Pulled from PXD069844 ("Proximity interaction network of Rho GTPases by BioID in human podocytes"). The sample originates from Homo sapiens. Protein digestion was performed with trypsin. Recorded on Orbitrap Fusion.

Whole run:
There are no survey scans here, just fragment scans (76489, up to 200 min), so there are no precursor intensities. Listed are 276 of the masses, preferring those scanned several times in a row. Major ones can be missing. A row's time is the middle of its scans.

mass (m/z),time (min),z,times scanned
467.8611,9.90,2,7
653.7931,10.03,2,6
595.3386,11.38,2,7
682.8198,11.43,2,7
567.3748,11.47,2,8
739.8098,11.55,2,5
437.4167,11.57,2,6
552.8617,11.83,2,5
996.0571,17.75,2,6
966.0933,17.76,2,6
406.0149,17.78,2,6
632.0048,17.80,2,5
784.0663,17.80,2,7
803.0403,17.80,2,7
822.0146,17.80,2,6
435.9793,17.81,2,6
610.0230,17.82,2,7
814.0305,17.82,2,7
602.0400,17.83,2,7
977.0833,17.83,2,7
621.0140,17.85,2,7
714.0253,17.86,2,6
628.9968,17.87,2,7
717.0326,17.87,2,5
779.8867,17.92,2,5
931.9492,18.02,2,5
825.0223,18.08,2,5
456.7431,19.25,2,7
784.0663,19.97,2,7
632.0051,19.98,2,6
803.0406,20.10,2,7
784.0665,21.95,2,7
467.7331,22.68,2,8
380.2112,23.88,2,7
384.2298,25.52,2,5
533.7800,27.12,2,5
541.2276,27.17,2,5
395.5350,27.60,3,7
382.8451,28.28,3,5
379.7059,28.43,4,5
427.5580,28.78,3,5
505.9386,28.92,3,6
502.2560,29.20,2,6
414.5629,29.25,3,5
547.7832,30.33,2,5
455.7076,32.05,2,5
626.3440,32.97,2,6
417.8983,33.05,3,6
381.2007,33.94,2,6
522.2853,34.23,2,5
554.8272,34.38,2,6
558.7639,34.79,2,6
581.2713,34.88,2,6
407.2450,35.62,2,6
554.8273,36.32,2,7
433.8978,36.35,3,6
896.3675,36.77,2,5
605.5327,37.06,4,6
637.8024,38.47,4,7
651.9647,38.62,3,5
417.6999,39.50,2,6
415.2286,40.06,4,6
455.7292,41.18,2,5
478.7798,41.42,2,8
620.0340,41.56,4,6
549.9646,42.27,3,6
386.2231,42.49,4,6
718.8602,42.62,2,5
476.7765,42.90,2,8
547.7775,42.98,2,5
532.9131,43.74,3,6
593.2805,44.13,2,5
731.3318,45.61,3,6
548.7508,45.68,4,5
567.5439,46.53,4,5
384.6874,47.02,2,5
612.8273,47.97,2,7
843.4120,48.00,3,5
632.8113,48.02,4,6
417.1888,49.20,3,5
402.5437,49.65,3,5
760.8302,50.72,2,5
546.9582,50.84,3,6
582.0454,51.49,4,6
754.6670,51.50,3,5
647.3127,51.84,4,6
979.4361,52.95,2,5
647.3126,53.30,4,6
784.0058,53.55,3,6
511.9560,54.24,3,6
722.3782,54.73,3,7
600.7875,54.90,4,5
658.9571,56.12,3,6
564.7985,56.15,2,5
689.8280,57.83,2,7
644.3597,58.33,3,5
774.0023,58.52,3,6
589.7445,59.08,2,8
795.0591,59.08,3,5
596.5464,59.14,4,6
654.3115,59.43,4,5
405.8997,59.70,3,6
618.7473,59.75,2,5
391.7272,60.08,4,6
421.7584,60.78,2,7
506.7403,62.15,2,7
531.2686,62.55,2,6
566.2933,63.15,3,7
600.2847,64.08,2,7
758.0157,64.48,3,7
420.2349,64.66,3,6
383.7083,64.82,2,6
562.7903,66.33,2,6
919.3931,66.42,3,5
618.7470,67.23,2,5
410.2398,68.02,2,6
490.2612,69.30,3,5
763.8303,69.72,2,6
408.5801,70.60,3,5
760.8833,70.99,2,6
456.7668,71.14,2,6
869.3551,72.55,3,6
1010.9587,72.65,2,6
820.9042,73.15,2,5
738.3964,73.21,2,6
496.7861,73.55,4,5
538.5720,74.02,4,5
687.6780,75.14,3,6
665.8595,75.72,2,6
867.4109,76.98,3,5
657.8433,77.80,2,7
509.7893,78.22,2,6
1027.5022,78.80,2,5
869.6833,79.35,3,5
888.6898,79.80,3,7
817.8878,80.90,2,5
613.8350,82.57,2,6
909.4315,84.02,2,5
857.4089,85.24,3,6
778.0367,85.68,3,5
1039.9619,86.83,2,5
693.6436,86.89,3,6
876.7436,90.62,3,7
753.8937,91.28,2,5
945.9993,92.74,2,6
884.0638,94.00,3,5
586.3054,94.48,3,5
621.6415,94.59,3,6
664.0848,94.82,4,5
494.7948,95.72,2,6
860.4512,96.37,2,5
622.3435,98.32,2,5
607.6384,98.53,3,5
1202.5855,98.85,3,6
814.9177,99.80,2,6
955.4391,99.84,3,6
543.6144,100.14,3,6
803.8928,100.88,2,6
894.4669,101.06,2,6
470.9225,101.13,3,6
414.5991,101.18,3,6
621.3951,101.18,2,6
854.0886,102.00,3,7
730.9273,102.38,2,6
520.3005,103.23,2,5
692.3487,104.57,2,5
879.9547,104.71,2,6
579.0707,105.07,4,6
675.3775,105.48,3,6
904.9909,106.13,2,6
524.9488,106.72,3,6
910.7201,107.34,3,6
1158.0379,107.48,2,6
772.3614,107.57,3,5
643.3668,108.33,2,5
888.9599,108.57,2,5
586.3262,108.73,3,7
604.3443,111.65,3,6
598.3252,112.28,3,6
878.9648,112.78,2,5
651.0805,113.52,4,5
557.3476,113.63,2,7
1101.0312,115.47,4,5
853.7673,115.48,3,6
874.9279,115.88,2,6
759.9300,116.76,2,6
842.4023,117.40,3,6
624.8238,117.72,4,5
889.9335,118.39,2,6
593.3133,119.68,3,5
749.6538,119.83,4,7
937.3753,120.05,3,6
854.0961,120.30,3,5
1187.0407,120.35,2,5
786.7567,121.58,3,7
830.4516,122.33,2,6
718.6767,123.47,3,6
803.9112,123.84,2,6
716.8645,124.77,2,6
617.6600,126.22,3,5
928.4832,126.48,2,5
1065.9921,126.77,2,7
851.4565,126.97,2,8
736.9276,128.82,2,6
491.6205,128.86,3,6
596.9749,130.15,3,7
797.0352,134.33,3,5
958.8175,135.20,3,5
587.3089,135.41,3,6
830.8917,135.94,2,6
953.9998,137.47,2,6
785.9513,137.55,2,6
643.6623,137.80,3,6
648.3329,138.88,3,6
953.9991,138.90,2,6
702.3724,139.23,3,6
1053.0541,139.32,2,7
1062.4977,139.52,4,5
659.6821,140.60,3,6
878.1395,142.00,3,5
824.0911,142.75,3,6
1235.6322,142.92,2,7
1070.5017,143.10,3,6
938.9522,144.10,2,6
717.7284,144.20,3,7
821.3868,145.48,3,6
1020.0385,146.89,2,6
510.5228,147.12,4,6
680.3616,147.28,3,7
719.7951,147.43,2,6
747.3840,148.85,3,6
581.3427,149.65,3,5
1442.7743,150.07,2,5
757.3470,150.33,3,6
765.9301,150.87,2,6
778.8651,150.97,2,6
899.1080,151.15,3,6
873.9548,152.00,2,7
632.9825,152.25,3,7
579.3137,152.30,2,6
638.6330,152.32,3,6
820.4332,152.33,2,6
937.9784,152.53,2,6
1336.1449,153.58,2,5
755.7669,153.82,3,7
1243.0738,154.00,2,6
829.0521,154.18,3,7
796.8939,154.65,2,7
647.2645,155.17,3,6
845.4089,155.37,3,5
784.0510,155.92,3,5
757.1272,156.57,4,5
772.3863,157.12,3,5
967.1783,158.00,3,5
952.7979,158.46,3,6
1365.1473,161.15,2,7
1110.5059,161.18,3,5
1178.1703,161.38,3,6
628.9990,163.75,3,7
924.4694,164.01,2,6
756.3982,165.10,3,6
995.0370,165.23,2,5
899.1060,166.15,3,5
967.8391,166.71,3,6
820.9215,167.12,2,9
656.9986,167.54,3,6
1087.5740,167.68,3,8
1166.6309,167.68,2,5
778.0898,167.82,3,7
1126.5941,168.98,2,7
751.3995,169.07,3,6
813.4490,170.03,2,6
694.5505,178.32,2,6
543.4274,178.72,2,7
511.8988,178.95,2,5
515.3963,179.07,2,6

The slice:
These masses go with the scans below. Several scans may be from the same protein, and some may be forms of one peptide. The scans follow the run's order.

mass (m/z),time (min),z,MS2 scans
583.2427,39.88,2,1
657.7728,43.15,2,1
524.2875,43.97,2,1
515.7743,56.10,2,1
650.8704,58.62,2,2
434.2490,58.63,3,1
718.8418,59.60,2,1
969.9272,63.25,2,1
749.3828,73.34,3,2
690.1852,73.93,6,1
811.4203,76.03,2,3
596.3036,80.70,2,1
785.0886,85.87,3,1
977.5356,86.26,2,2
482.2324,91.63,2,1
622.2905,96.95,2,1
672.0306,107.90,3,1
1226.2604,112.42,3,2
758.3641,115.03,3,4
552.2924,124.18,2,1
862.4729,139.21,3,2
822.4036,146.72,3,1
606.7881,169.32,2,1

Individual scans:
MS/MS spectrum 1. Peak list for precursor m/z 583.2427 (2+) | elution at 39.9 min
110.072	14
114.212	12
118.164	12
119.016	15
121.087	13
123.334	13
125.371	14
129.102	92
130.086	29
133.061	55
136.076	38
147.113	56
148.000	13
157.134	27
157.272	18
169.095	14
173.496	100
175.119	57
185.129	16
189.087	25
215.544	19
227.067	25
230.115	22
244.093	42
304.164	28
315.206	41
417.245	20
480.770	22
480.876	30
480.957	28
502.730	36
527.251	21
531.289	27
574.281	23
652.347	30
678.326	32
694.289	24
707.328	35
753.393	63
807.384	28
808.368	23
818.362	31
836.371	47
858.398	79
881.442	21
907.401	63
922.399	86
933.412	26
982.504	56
Interpreted peaks: 175.119 -> y1, 304.164 -> y2, 417.245 -> y3, 531.289 -> y4, 678.326 -> y5, 922.399 -> y7, 244.093 -> b2, 858.398 -> y7-CH4SO, 227.067 -> b2-NH3
Sequences that fit:
  DQDEM[Oxidation]NLER | 0.99

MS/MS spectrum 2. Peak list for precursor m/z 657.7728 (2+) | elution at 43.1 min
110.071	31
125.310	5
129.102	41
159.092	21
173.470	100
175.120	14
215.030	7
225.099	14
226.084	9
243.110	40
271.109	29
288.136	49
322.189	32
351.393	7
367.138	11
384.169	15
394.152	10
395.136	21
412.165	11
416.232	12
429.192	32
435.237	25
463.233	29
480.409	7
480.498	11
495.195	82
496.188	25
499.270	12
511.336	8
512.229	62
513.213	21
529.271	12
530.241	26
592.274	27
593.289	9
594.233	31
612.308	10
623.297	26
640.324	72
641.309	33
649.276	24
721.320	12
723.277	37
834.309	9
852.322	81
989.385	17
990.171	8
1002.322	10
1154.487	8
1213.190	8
Interpreted peaks: 175.120 -> y1, 594.233 -> y5, 723.277 -> y6, 852.322 -> y7, 989.385 -> y8, 495.195 -> y8++, 463.233 -> b4, 592.274 -> b5, 721.320 -> b6, 834.309 -> y7-H2O, 435.237 -> a4, 110.071 -> H immonium
Sequences that fit:
  [Gln->pyro-Glu]-QTIHEEGC[Carboxymethyl]NSR | 0.99

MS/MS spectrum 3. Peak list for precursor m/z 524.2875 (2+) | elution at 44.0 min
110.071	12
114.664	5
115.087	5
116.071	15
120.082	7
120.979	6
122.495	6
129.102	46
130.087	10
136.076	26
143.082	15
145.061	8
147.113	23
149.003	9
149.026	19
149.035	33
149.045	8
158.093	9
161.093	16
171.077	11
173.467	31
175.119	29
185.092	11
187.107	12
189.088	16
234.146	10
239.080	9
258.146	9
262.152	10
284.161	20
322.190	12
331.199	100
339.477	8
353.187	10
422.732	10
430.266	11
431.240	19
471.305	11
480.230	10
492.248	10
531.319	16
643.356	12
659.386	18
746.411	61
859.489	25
Interpreted peaks: 147.113 -> y1, 234.146 -> y2, 331.199 -> y3, 430.266 -> y4, 531.319 -> y5, 659.386 -> y6, 746.411 -> y7, 859.489 -> y8, 189.088 -> b2, 129.102 -> y1-H2O, 130.087 -> y1-NH3, 171.077 -> b2-H2O, 284.161 -> b3-H2O, 161.093 -> a2, 185.092 -> internal PS
Sequences that fit:
  STLSQTVPSK | 0.99

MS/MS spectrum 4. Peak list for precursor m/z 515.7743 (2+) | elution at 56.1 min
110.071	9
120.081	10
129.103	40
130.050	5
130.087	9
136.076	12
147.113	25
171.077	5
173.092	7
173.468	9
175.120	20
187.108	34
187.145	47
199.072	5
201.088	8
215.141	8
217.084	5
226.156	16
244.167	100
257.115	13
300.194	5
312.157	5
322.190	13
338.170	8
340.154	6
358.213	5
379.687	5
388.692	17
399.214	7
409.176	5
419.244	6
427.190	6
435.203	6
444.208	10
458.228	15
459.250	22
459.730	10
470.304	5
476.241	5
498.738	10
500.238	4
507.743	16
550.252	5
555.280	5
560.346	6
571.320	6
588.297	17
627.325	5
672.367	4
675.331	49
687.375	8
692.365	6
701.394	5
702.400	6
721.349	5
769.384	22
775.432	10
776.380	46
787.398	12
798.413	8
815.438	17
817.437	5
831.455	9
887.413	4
Interpreted peaks: 147.113 -> y1, 130.050 -> b1, 458.228 -> b4, 555.280 -> b5, 129.103 -> y1-H2O, 130.087 -> y1-NH3, 459.250 -> y4-NH3
Sequences that fit:
  [Formyl]-TQSLPVTEK | 0.25

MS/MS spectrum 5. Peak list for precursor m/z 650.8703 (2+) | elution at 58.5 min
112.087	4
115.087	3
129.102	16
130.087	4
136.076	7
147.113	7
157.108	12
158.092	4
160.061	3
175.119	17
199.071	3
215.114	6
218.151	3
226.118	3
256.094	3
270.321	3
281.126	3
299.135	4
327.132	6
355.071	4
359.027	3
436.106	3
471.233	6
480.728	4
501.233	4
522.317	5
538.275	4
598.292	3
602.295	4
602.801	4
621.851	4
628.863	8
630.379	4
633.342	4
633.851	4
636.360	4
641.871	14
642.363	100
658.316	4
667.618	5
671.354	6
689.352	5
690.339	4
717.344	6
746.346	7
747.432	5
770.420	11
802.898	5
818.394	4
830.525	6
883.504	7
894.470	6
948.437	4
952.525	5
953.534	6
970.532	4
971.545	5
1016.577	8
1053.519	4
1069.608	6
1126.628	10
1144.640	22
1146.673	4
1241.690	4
Interpreted peaks: 175.119 -> y1, 830.525 -> y8, 1016.577 -> y10, 1144.640 -> y11, 471.233 -> b4, 671.354 -> b6, 770.420 -> b7, 883.504 -> b8, 970.532 -> b9, 1069.608 -> b10, 1126.628 -> b11, 157.108 -> y1-H2O, 158.092 -> y1-NH3, 215.114 -> y2-NH3, 952.525 -> b9-H2O, 641.871 -> precursor-H2O++, 642.363 -> precursor-NH3++, 112.087 -> R-NH3 immonium, 953.534 -> b9-H2O isotope
Sequences that fit:
  RQGEVTVLSVGR | 0.99

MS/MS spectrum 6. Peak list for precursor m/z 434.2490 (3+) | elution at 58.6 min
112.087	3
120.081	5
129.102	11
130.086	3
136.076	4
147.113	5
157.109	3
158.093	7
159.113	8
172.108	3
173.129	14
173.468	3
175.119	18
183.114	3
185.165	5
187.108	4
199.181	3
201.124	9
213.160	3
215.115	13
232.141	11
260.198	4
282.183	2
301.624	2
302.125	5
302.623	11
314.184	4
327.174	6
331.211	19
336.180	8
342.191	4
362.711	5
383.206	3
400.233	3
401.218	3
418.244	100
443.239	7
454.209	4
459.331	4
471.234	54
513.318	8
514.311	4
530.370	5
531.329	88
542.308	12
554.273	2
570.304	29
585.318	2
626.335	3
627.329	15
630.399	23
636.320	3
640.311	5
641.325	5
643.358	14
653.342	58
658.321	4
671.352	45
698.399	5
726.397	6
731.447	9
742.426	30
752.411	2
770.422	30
The same neutral mass as scan 5, at another charge and at about the same time. Shared peaks include that scan's b4, b6, b7 and y1.
Interpreted peaks: 175.119 -> y1, 232.141 -> y2, 331.211 -> y3, 418.244 -> y4, 531.329 -> y5, 630.399 -> y6, 731.447 -> y7, 342.191 -> b3, 471.234 -> b4, 570.304 -> b5, 671.352 -> b6, 336.180 -> b6++, 770.422 -> b7, 157.109 -> y1-H2O, 158.093 -> y1-NH3, 215.115 -> y2-NH3, 314.184 -> y3-NH3, 400.233 -> y4-H2O, 401.218 -> y4-NH3, 513.318 -> y5-H2O, 454.209 -> b4-NH3, 653.342 -> b6-H2O, 327.174 -> b6-H2O++, 752.411 -> b7-H2O, 443.239 -> a4, 542.308 -> a5, 643.358 -> a6, 742.426 -> a7, 159.113 -> internal SV-CO, 173.129 -> internal VT-CO, 183.114 -> internal VT-H2O, 185.165 -> internal VL-CO, 187.108 -> internal SV, 201.124 -> internal VT, 213.160 -> internal VL, 112.087 -> R-NH3 immonium
Sequences that fit:
  RQGEVTVLSVGR | 0.99

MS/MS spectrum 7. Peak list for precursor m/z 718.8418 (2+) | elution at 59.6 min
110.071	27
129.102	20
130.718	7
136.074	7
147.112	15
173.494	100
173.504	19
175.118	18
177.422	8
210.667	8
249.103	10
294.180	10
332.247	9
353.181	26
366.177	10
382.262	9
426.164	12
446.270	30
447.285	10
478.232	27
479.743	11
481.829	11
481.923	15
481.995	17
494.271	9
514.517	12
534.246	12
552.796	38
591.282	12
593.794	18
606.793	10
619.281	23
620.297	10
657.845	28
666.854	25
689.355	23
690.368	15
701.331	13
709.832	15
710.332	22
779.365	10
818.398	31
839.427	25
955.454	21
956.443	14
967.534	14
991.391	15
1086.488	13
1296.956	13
Interpreted peaks: 175.118 -> y1, 446.270 -> y4, 689.355 -> y6, 818.398 -> y7, 955.454 -> y8, 478.232 -> y8++, 353.181 -> b3, 619.281 -> b5, 591.282 -> a5, 709.832 -> precursor-H2O++, 710.332 -> precursor-NH3++, 110.071 -> H immonium
Sequences that fit:
  [Gln->pyro-Glu]-QIQEHEQDSALR | 0.99

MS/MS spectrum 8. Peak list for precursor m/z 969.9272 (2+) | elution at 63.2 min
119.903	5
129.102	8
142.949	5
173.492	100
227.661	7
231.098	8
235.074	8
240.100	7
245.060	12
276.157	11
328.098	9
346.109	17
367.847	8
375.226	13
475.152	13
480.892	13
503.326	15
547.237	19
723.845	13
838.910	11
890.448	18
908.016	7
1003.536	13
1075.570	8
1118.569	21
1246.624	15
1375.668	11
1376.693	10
Interpreted peaks: 276.157 -> y2, 375.226 -> y3, 503.326 -> y4, 890.448 -> y7, 1003.536 -> y8, 1118.569 -> y9, 1246.624 -> y10, 1375.668 -> y11, 723.845 -> y12++, 838.910 -> y14++, 129.102 -> y1-H2O, 245.060 -> b2-H2O, 346.109 -> b3-H2O, 475.152 -> b4-H2O, 235.074 -> a2, 231.098 -> internal TE
Sequences that fit:
  C[Carboxymethyl]TTEAEQDIEEEKVEK | 0.99

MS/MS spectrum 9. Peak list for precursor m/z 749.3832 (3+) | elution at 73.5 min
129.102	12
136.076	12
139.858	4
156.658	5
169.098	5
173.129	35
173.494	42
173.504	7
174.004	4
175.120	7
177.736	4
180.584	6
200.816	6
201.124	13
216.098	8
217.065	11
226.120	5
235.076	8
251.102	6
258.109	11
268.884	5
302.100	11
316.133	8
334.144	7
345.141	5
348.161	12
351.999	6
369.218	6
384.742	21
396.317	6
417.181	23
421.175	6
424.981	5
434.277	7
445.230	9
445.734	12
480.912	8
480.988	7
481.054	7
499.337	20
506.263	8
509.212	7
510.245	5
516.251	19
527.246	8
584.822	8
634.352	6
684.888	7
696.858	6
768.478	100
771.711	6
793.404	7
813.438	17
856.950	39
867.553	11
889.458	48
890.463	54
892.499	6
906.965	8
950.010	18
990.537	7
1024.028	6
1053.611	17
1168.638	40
Interpreted peaks: 175.120 -> y1, 499.337 -> y4, 768.478 -> y7, 384.742 -> y7++, 867.553 -> y8, 434.277 -> y8++, 1053.611 -> y10, 1168.638 -> y11, 584.822 -> y11++, 634.352 -> y12++, 684.888 -> y13++, 813.438 -> y16++, 856.950 -> y17++, 950.010 -> y19++, 201.124 -> b2, 348.161 -> b3, 417.181 -> b4-H2O, 516.251 -> b5-H2O, 173.129 -> a2, 169.098 -> internal PA, 216.098 -> internal SGA, 217.065 -> internal M[Oxidation]S-H2O, 235.076 -> internal M[Oxidation]S, 258.109 -> internal GAE, 302.100 -> internal N[Deamidated]GE, 316.133 -> internal M[Oxidation]SV-H2O, 334.144 -> internal M[Oxidation]SV, 345.141 -> internal SGAE, 369.218 -> internal VPAT, 421.175 -> internal M[Oxidation]SVS
Sequences that fit:
  SLM[Oxidation]SVSGAETVN[Deamidated]GEVPATPVKR | 0.99

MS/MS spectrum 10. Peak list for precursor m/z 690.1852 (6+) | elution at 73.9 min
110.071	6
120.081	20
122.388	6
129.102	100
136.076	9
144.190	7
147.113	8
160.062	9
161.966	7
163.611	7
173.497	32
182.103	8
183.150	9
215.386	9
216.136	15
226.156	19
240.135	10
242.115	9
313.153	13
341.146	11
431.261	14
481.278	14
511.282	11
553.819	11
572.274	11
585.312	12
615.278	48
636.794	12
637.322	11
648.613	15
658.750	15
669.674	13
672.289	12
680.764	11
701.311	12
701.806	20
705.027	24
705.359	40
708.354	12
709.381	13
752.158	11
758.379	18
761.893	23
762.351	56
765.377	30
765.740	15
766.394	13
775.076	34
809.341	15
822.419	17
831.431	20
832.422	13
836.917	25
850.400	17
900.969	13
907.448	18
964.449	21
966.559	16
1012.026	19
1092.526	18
Interpreted peaks: none
Sequences that fit: unassigned

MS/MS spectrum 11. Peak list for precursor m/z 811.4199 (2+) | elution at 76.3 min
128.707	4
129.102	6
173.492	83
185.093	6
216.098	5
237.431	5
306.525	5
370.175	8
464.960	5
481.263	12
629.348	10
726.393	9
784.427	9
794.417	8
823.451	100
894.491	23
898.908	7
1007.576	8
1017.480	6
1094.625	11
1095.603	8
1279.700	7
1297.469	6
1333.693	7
Interpreted peaks: 629.348 -> y5, 726.393 -> y6, 823.451 -> y7, 894.491 -> y8, 1007.576 -> y9, 1094.625 -> y10, 1279.700 -> y12, 185.093 -> internal PS, 216.098 -> internal QS, 370.175 -> internal PSGQ
Sequences that fit:
  TGPSGQSLAPPPPPYR | 0.90

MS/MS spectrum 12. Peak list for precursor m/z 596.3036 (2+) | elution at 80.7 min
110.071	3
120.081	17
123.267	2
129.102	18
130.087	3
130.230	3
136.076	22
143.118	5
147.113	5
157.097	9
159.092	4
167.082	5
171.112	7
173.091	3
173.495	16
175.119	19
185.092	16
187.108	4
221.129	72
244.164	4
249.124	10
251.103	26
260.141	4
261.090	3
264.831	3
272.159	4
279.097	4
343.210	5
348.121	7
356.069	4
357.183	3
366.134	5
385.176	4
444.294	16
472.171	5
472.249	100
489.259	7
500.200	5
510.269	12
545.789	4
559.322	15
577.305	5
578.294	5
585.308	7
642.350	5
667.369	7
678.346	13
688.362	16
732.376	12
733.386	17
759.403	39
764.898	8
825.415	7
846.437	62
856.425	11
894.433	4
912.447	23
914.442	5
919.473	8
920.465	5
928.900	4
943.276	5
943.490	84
Interpreted peaks: 175.119 -> y1, 444.294 -> y4, 559.322 -> y5, 688.362 -> y6, 759.403 -> y7, 846.437 -> y8, 943.490 -> y9, 472.249 -> y9++, 545.789 -> y10++, 249.124 -> b2, 221.129 -> a2, 143.118 -> internal VA-CO, 157.097 -> internal PS-CO, 167.082 -> internal PS-H2O, 171.112 -> internal VA, 185.092 -> internal PS, 385.176 -> internal PSAE, 500.200 -> internal PSAED, 120.081 -> F immonium
Sequences that fit:
  TFPSAEDVVAR | 0.99

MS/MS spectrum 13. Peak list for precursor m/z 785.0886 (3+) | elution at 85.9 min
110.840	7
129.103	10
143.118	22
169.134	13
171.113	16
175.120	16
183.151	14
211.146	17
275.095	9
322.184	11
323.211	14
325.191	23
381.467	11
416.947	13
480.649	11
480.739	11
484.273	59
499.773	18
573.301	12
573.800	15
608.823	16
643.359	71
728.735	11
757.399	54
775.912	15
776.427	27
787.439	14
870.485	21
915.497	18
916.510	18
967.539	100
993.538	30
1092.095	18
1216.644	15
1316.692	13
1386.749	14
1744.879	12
Interpreted peaks: 175.120 -> y1, 643.359 -> y5, 322.184 -> y5++, 757.399 -> y6, 870.485 -> y7, 967.539 -> y8, 484.273 -> y8++, 1092.095 -> y19++, 171.113 -> b2, 1386.749 -> b13, 143.118 -> a2, 183.151 -> internal PL-CO, 211.146 -> internal PL, 325.191 -> internal PLN
Sequences that fit:
  VAPEEHPVLLTEAPLNPK[Carboxymethyl]ANR | 0.35

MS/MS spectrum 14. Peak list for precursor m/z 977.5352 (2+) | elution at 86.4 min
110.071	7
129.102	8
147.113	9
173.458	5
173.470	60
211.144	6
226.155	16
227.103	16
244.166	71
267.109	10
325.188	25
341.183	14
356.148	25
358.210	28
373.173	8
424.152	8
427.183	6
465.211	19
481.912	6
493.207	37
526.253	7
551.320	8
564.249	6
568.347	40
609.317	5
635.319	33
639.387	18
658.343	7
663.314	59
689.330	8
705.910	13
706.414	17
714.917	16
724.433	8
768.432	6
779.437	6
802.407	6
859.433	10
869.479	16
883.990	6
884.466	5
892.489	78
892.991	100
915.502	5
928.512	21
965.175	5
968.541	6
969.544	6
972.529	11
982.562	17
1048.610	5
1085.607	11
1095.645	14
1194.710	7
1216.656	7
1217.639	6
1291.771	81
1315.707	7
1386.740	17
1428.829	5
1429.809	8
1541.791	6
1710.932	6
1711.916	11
Interpreted peaks: 147.113 -> y1, 244.166 -> y2, 358.210 -> y3, 568.347 -> y5, 639.387 -> y6, 768.432 -> y7, 869.479 -> y8, 982.562 -> y9, 1095.645 -> y10, 1194.710 -> y11, 1291.771 -> y12, 1428.829 -> y13, 714.917 -> y13++, 779.437 -> y14++, 892.489 -> y16++, 526.253 -> b5, 663.314 -> b6, 859.433 -> b8, 972.529 -> b9, 1085.607 -> b10, 1315.707 -> b12, 1386.740 -> b13, 1710.932 -> b16, 129.102 -> y1-H2O, 226.155 -> y2-H2O, 341.183 -> y3-NH3, 551.320 -> y5-NH3, 705.910 -> y13-H2O++, 706.414 -> y13-NH3++, 635.319 -> a6, 968.541 -> precursor-H2O++, 211.144 -> internal PL, 227.103 -> internal PE, 267.109 -> internal EH, 325.188 -> internal PLN, 356.148 -> internal PEE, 427.183 -> internal APEE, 493.207 -> internal PEEH, 689.330 -> internal PEEHPV, 110.071 -> H immonium, 892.991 -> y16++ isotope
Sequences that fit:
  VAPEEHPVLLTEAPLNPK | 0.99

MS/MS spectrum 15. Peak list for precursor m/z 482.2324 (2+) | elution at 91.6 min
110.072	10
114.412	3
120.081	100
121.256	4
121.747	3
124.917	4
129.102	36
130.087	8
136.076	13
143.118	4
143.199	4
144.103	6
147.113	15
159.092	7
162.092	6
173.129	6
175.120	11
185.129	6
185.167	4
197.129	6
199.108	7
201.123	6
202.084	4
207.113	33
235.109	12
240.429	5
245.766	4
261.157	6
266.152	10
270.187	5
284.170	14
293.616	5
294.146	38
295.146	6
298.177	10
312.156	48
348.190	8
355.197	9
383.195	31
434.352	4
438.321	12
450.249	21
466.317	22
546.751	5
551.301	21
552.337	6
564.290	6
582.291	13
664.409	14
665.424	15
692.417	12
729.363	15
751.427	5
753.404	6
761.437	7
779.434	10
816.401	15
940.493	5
Interpreted peaks: 147.113 -> y1, 261.157 -> y2, 348.190 -> y3, 582.291 -> y5, 729.363 -> y6, 816.401 -> y7, 235.109 -> b2, 129.102 -> y1-H2O, 130.087 -> y1-NH3, 207.113 -> a2, 120.081 -> F immonium
Sequences that fit:
  FSFSFSNK | 0.99

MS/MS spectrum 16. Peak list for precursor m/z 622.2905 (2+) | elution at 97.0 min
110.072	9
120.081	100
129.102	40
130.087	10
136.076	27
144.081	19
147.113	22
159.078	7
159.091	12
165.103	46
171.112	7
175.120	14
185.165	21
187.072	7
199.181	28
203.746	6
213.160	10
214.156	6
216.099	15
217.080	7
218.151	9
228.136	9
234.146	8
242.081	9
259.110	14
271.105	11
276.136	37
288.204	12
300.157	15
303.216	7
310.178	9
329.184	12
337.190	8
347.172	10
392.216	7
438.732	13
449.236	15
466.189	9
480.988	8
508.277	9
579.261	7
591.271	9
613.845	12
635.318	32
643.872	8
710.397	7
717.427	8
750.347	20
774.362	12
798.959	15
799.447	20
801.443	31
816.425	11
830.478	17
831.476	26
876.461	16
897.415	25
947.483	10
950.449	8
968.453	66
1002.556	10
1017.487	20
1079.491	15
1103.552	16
Interpreted peaks: 147.113 -> y1, 218.151 -> y2, 392.216 -> y4, 449.236 -> y5, 635.318 -> y6, 750.347 -> y7, 897.415 -> y8, 968.453 -> y9, 276.136 -> b2, 347.172 -> b3, 129.102 -> y1-H2O, 130.087 -> y1-NH3, 950.449 -> y9-H2O, 1079.491 -> y10-NH3, 259.110 -> b2-NH3, 120.081 -> F immonium, 159.091 -> W immonium
Sequences that fit:
  FQAFDWGSSAK | 0.99

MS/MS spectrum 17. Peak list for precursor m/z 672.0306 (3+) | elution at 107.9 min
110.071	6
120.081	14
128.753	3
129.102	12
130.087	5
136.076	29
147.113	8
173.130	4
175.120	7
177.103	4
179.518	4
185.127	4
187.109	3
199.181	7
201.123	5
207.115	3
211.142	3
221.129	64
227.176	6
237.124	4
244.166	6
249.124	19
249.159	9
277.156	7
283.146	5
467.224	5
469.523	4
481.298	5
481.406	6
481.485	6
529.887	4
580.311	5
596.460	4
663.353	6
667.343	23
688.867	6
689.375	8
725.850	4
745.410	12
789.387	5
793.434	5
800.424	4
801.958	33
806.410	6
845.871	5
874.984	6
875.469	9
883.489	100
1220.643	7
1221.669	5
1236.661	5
Interpreted peaks: 175.120 -> y1, 467.224 -> y3, 580.311 -> y4, 667.343 -> y5, 1220.643 -> y11, 688.867 -> y12++, 745.410 -> y13++, 801.958 -> y14++, 883.489 -> y15++, 249.124 -> b2, 793.434 -> y14-NH3++, 874.984 -> y15-NH3++, 221.129 -> a2, 173.130 -> internal IS-CO, 199.181 -> internal LI-CO, 201.123 -> internal IS, 227.176 -> internal LI, 249.159 -> internal YL-CO, 277.156 -> internal YL, 120.081 -> F immonium, 136.076 -> Y immonium, 689.375 -> y12++ isotope
Sequences that fit:
  TFYLIRPASANISLYER | 0.99

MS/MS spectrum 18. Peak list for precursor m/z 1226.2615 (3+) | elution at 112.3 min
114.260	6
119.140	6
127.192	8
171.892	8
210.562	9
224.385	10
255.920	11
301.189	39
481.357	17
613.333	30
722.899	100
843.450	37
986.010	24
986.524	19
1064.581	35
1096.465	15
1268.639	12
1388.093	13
Interpreted peaks: 301.189 -> y3, 613.333 -> y7, 1064.581 -> y12, 722.899 -> y16++, 843.450 -> y19++, 986.010 -> y22++, 1096.465 -> b10
Sequences that fit:
  AM[Oxidation]VADNSLYDPESPVTPSTPGSPPVSPGPLSPGGTPGK | 0.60

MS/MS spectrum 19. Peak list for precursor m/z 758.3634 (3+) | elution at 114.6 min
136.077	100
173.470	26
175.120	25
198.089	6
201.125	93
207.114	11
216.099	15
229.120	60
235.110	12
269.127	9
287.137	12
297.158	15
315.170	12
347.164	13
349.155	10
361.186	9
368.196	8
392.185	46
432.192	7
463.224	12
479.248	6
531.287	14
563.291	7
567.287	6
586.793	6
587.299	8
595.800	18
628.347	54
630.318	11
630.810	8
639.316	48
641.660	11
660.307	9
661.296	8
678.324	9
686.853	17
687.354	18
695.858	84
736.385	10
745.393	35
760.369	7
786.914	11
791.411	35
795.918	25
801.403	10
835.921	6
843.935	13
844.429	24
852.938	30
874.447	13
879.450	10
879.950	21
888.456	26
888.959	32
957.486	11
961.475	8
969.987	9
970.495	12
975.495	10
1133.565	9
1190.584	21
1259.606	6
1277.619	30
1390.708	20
Interpreted peaks: none
Sequences that fit: unidentified

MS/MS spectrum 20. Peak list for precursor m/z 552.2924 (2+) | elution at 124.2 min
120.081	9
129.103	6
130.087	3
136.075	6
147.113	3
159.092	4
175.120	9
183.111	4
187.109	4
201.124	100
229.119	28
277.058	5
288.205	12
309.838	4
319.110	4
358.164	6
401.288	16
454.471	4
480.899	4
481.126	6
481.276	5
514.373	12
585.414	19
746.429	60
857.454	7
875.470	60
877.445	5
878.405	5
Interpreted peaks: 175.120 -> y1, 288.205 -> y2, 401.288 -> y3, 514.373 -> y4, 585.414 -> y5, 746.429 -> y6, 875.470 -> y7, 229.119 -> b2, 358.164 -> b3, 857.454 -> y7-H2O, 201.124 -> a2
Sequences that fit:
  DLEC[Carboxymethyl]ALLLR | 0.99

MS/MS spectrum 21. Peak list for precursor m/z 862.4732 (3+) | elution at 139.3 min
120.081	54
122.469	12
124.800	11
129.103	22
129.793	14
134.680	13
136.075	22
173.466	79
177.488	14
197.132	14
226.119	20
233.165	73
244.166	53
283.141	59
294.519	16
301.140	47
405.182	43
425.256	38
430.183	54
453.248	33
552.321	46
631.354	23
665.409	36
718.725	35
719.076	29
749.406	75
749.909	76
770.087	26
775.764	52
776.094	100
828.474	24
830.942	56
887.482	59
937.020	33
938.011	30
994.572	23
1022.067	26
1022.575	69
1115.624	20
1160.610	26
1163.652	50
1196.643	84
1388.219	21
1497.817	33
Interpreted peaks: 244.166 -> y2, 405.182 -> y3, 631.354 -> y5, 1497.817 -> y13, 749.406 -> y13++, 830.942 -> y14++, 887.482 -> y15++, 937.020 -> y16++, 1022.067 -> y18++, 775.764 -> y21+++, 129.103 -> y1-H2O, 233.165 -> a2, 283.141 -> internal PGQ, 453.248 -> internal PGQGL, 552.321 -> internal PGQGLV, 120.081 -> F immonium, 136.075 -> Y immonium, 749.909 -> y13++ isotope, 776.094 -> y21+++ isotope
Sequences that fit:
  FLPGQGLVLYPQIGDKLDIIC[Carboxymethyl]PK | 0.90

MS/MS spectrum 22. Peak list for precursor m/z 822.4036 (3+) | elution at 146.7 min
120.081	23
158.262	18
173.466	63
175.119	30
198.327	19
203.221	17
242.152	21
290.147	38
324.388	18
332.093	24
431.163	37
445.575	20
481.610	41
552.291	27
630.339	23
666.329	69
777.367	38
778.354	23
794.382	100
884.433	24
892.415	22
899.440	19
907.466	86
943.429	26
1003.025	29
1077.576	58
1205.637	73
Interpreted peaks: 175.119 -> y1, 290.147 -> y2, 666.329 -> y5, 794.382 -> y6, 907.466 -> y7, 1077.576 -> y9, 1205.637 -> y11, 332.093 -> b3-H2O, 431.163 -> b4-H2O, 943.429 -> b9-H2O, 242.152 -> internal LQ
Sequences that fit:
  SC[Carboxymethyl]TVLNVEGDALGAGLLQNYVDR | 0.90

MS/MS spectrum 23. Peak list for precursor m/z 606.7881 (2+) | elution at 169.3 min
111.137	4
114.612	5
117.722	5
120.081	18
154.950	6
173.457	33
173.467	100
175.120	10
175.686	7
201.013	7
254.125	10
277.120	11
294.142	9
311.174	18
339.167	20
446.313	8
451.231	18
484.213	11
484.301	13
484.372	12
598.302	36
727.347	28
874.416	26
Interpreted peaks: 175.120 -> y1, 451.231 -> y3, 598.302 -> y4, 727.347 -> y5, 874.416 -> y6, 339.167 -> b3, 311.174 -> a3, 277.120 -> internal FE, 120.081 -> F immonium
Sequences that fit:
  [Gln->pyro-Glu]-QNIFEFFER | 0.99

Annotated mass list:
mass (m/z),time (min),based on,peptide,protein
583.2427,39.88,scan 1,DQDEM[Oxidation]NLER,SH3PXD2B
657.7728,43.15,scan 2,[Gln->pyro-Glu]-QTIHEEGC[Carboxymethyl]NSR,GREM1
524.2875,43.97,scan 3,STLSQTVPSK,ANLN
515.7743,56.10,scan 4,[Formyl]-TQSLPVTEK (only a guess),"ANLN, if the peptide is right"
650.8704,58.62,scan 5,RQGEVTVLSVGR,RELL1
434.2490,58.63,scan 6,RQGEVTVLSVGR,RELL1
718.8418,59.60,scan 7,[Gln->pyro-Glu]-QIQEHEQDSALR,TAOK2 (or a close relative)
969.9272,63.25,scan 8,C[Carboxymethyl]TTEAEQDIEEEKVEK,RELL1
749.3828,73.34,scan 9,SLM[Oxidation]SVSGAETVN[Deamidated]GEVPATPVKR,RELL1
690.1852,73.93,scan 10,unknown,-
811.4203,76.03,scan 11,TGPSGQSLAPPPPPYR,WIPF2
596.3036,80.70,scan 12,TFPSAEDVVAR,PHF2
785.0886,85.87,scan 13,VAPEEHPVLLTEAPLNPK[Carboxymethyl]ANR (only a guess),"ACTG1 (or a close relative), if the peptide is right"
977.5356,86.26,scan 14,VAPEEHPVLLTEAPLNPK,ACTG1 (or a close relative)
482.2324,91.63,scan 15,FSFSFSNK,PHF2
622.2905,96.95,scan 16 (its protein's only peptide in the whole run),FQAFDWGSSAK,LIPA (rests on one peptide)
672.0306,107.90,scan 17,TFYLIRPASANISLYER,PHF2
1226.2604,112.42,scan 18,AM[Oxidation]VADNSLYDPESPVTPSTPGSPPVSPGPLSPGGTPGK (uncertain),"RELL1, if the peptide is right"
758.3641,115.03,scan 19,unknown,-
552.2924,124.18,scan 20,DLEC[Carboxymethyl]ALLLR,TAOK2 (or a close relative)
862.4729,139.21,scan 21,FLPGQGLVLYPQIGDKLDIIC[Carboxymethyl]PK,EFNB2
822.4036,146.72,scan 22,SC[Carboxymethyl]TVLNVEGDALGAGLLQNYVDR,SLC1A5
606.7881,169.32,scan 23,[Gln->pyro-Glu]-QNIFEFFER,CEBPZ

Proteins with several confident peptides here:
- Scans 5, 6, 8 and 9: 3 peptides of RELT-like protein 1 (RELL1, Q8IUW5). These scans cover residues 88-103, 216-227 and 244-265 of its 271 residues. Scan 18 may belong here too.
- Scans 7 and 20: 2 peptides of Isoform 2 of Serine/threonine-protein kinase TAO2 (TAOK2, Q9UL54-2). These scans cover residues 478-489 and 674-682 of its 1049 residues. Each could also come from a close relative.
- Scans 12, 15 and 17: 3 peptides of Lysine-specific demethylase PHF2 (PHF2, O75151). These scans cover residues 97-107, 267-283 and 635-642 of its 1096 residues.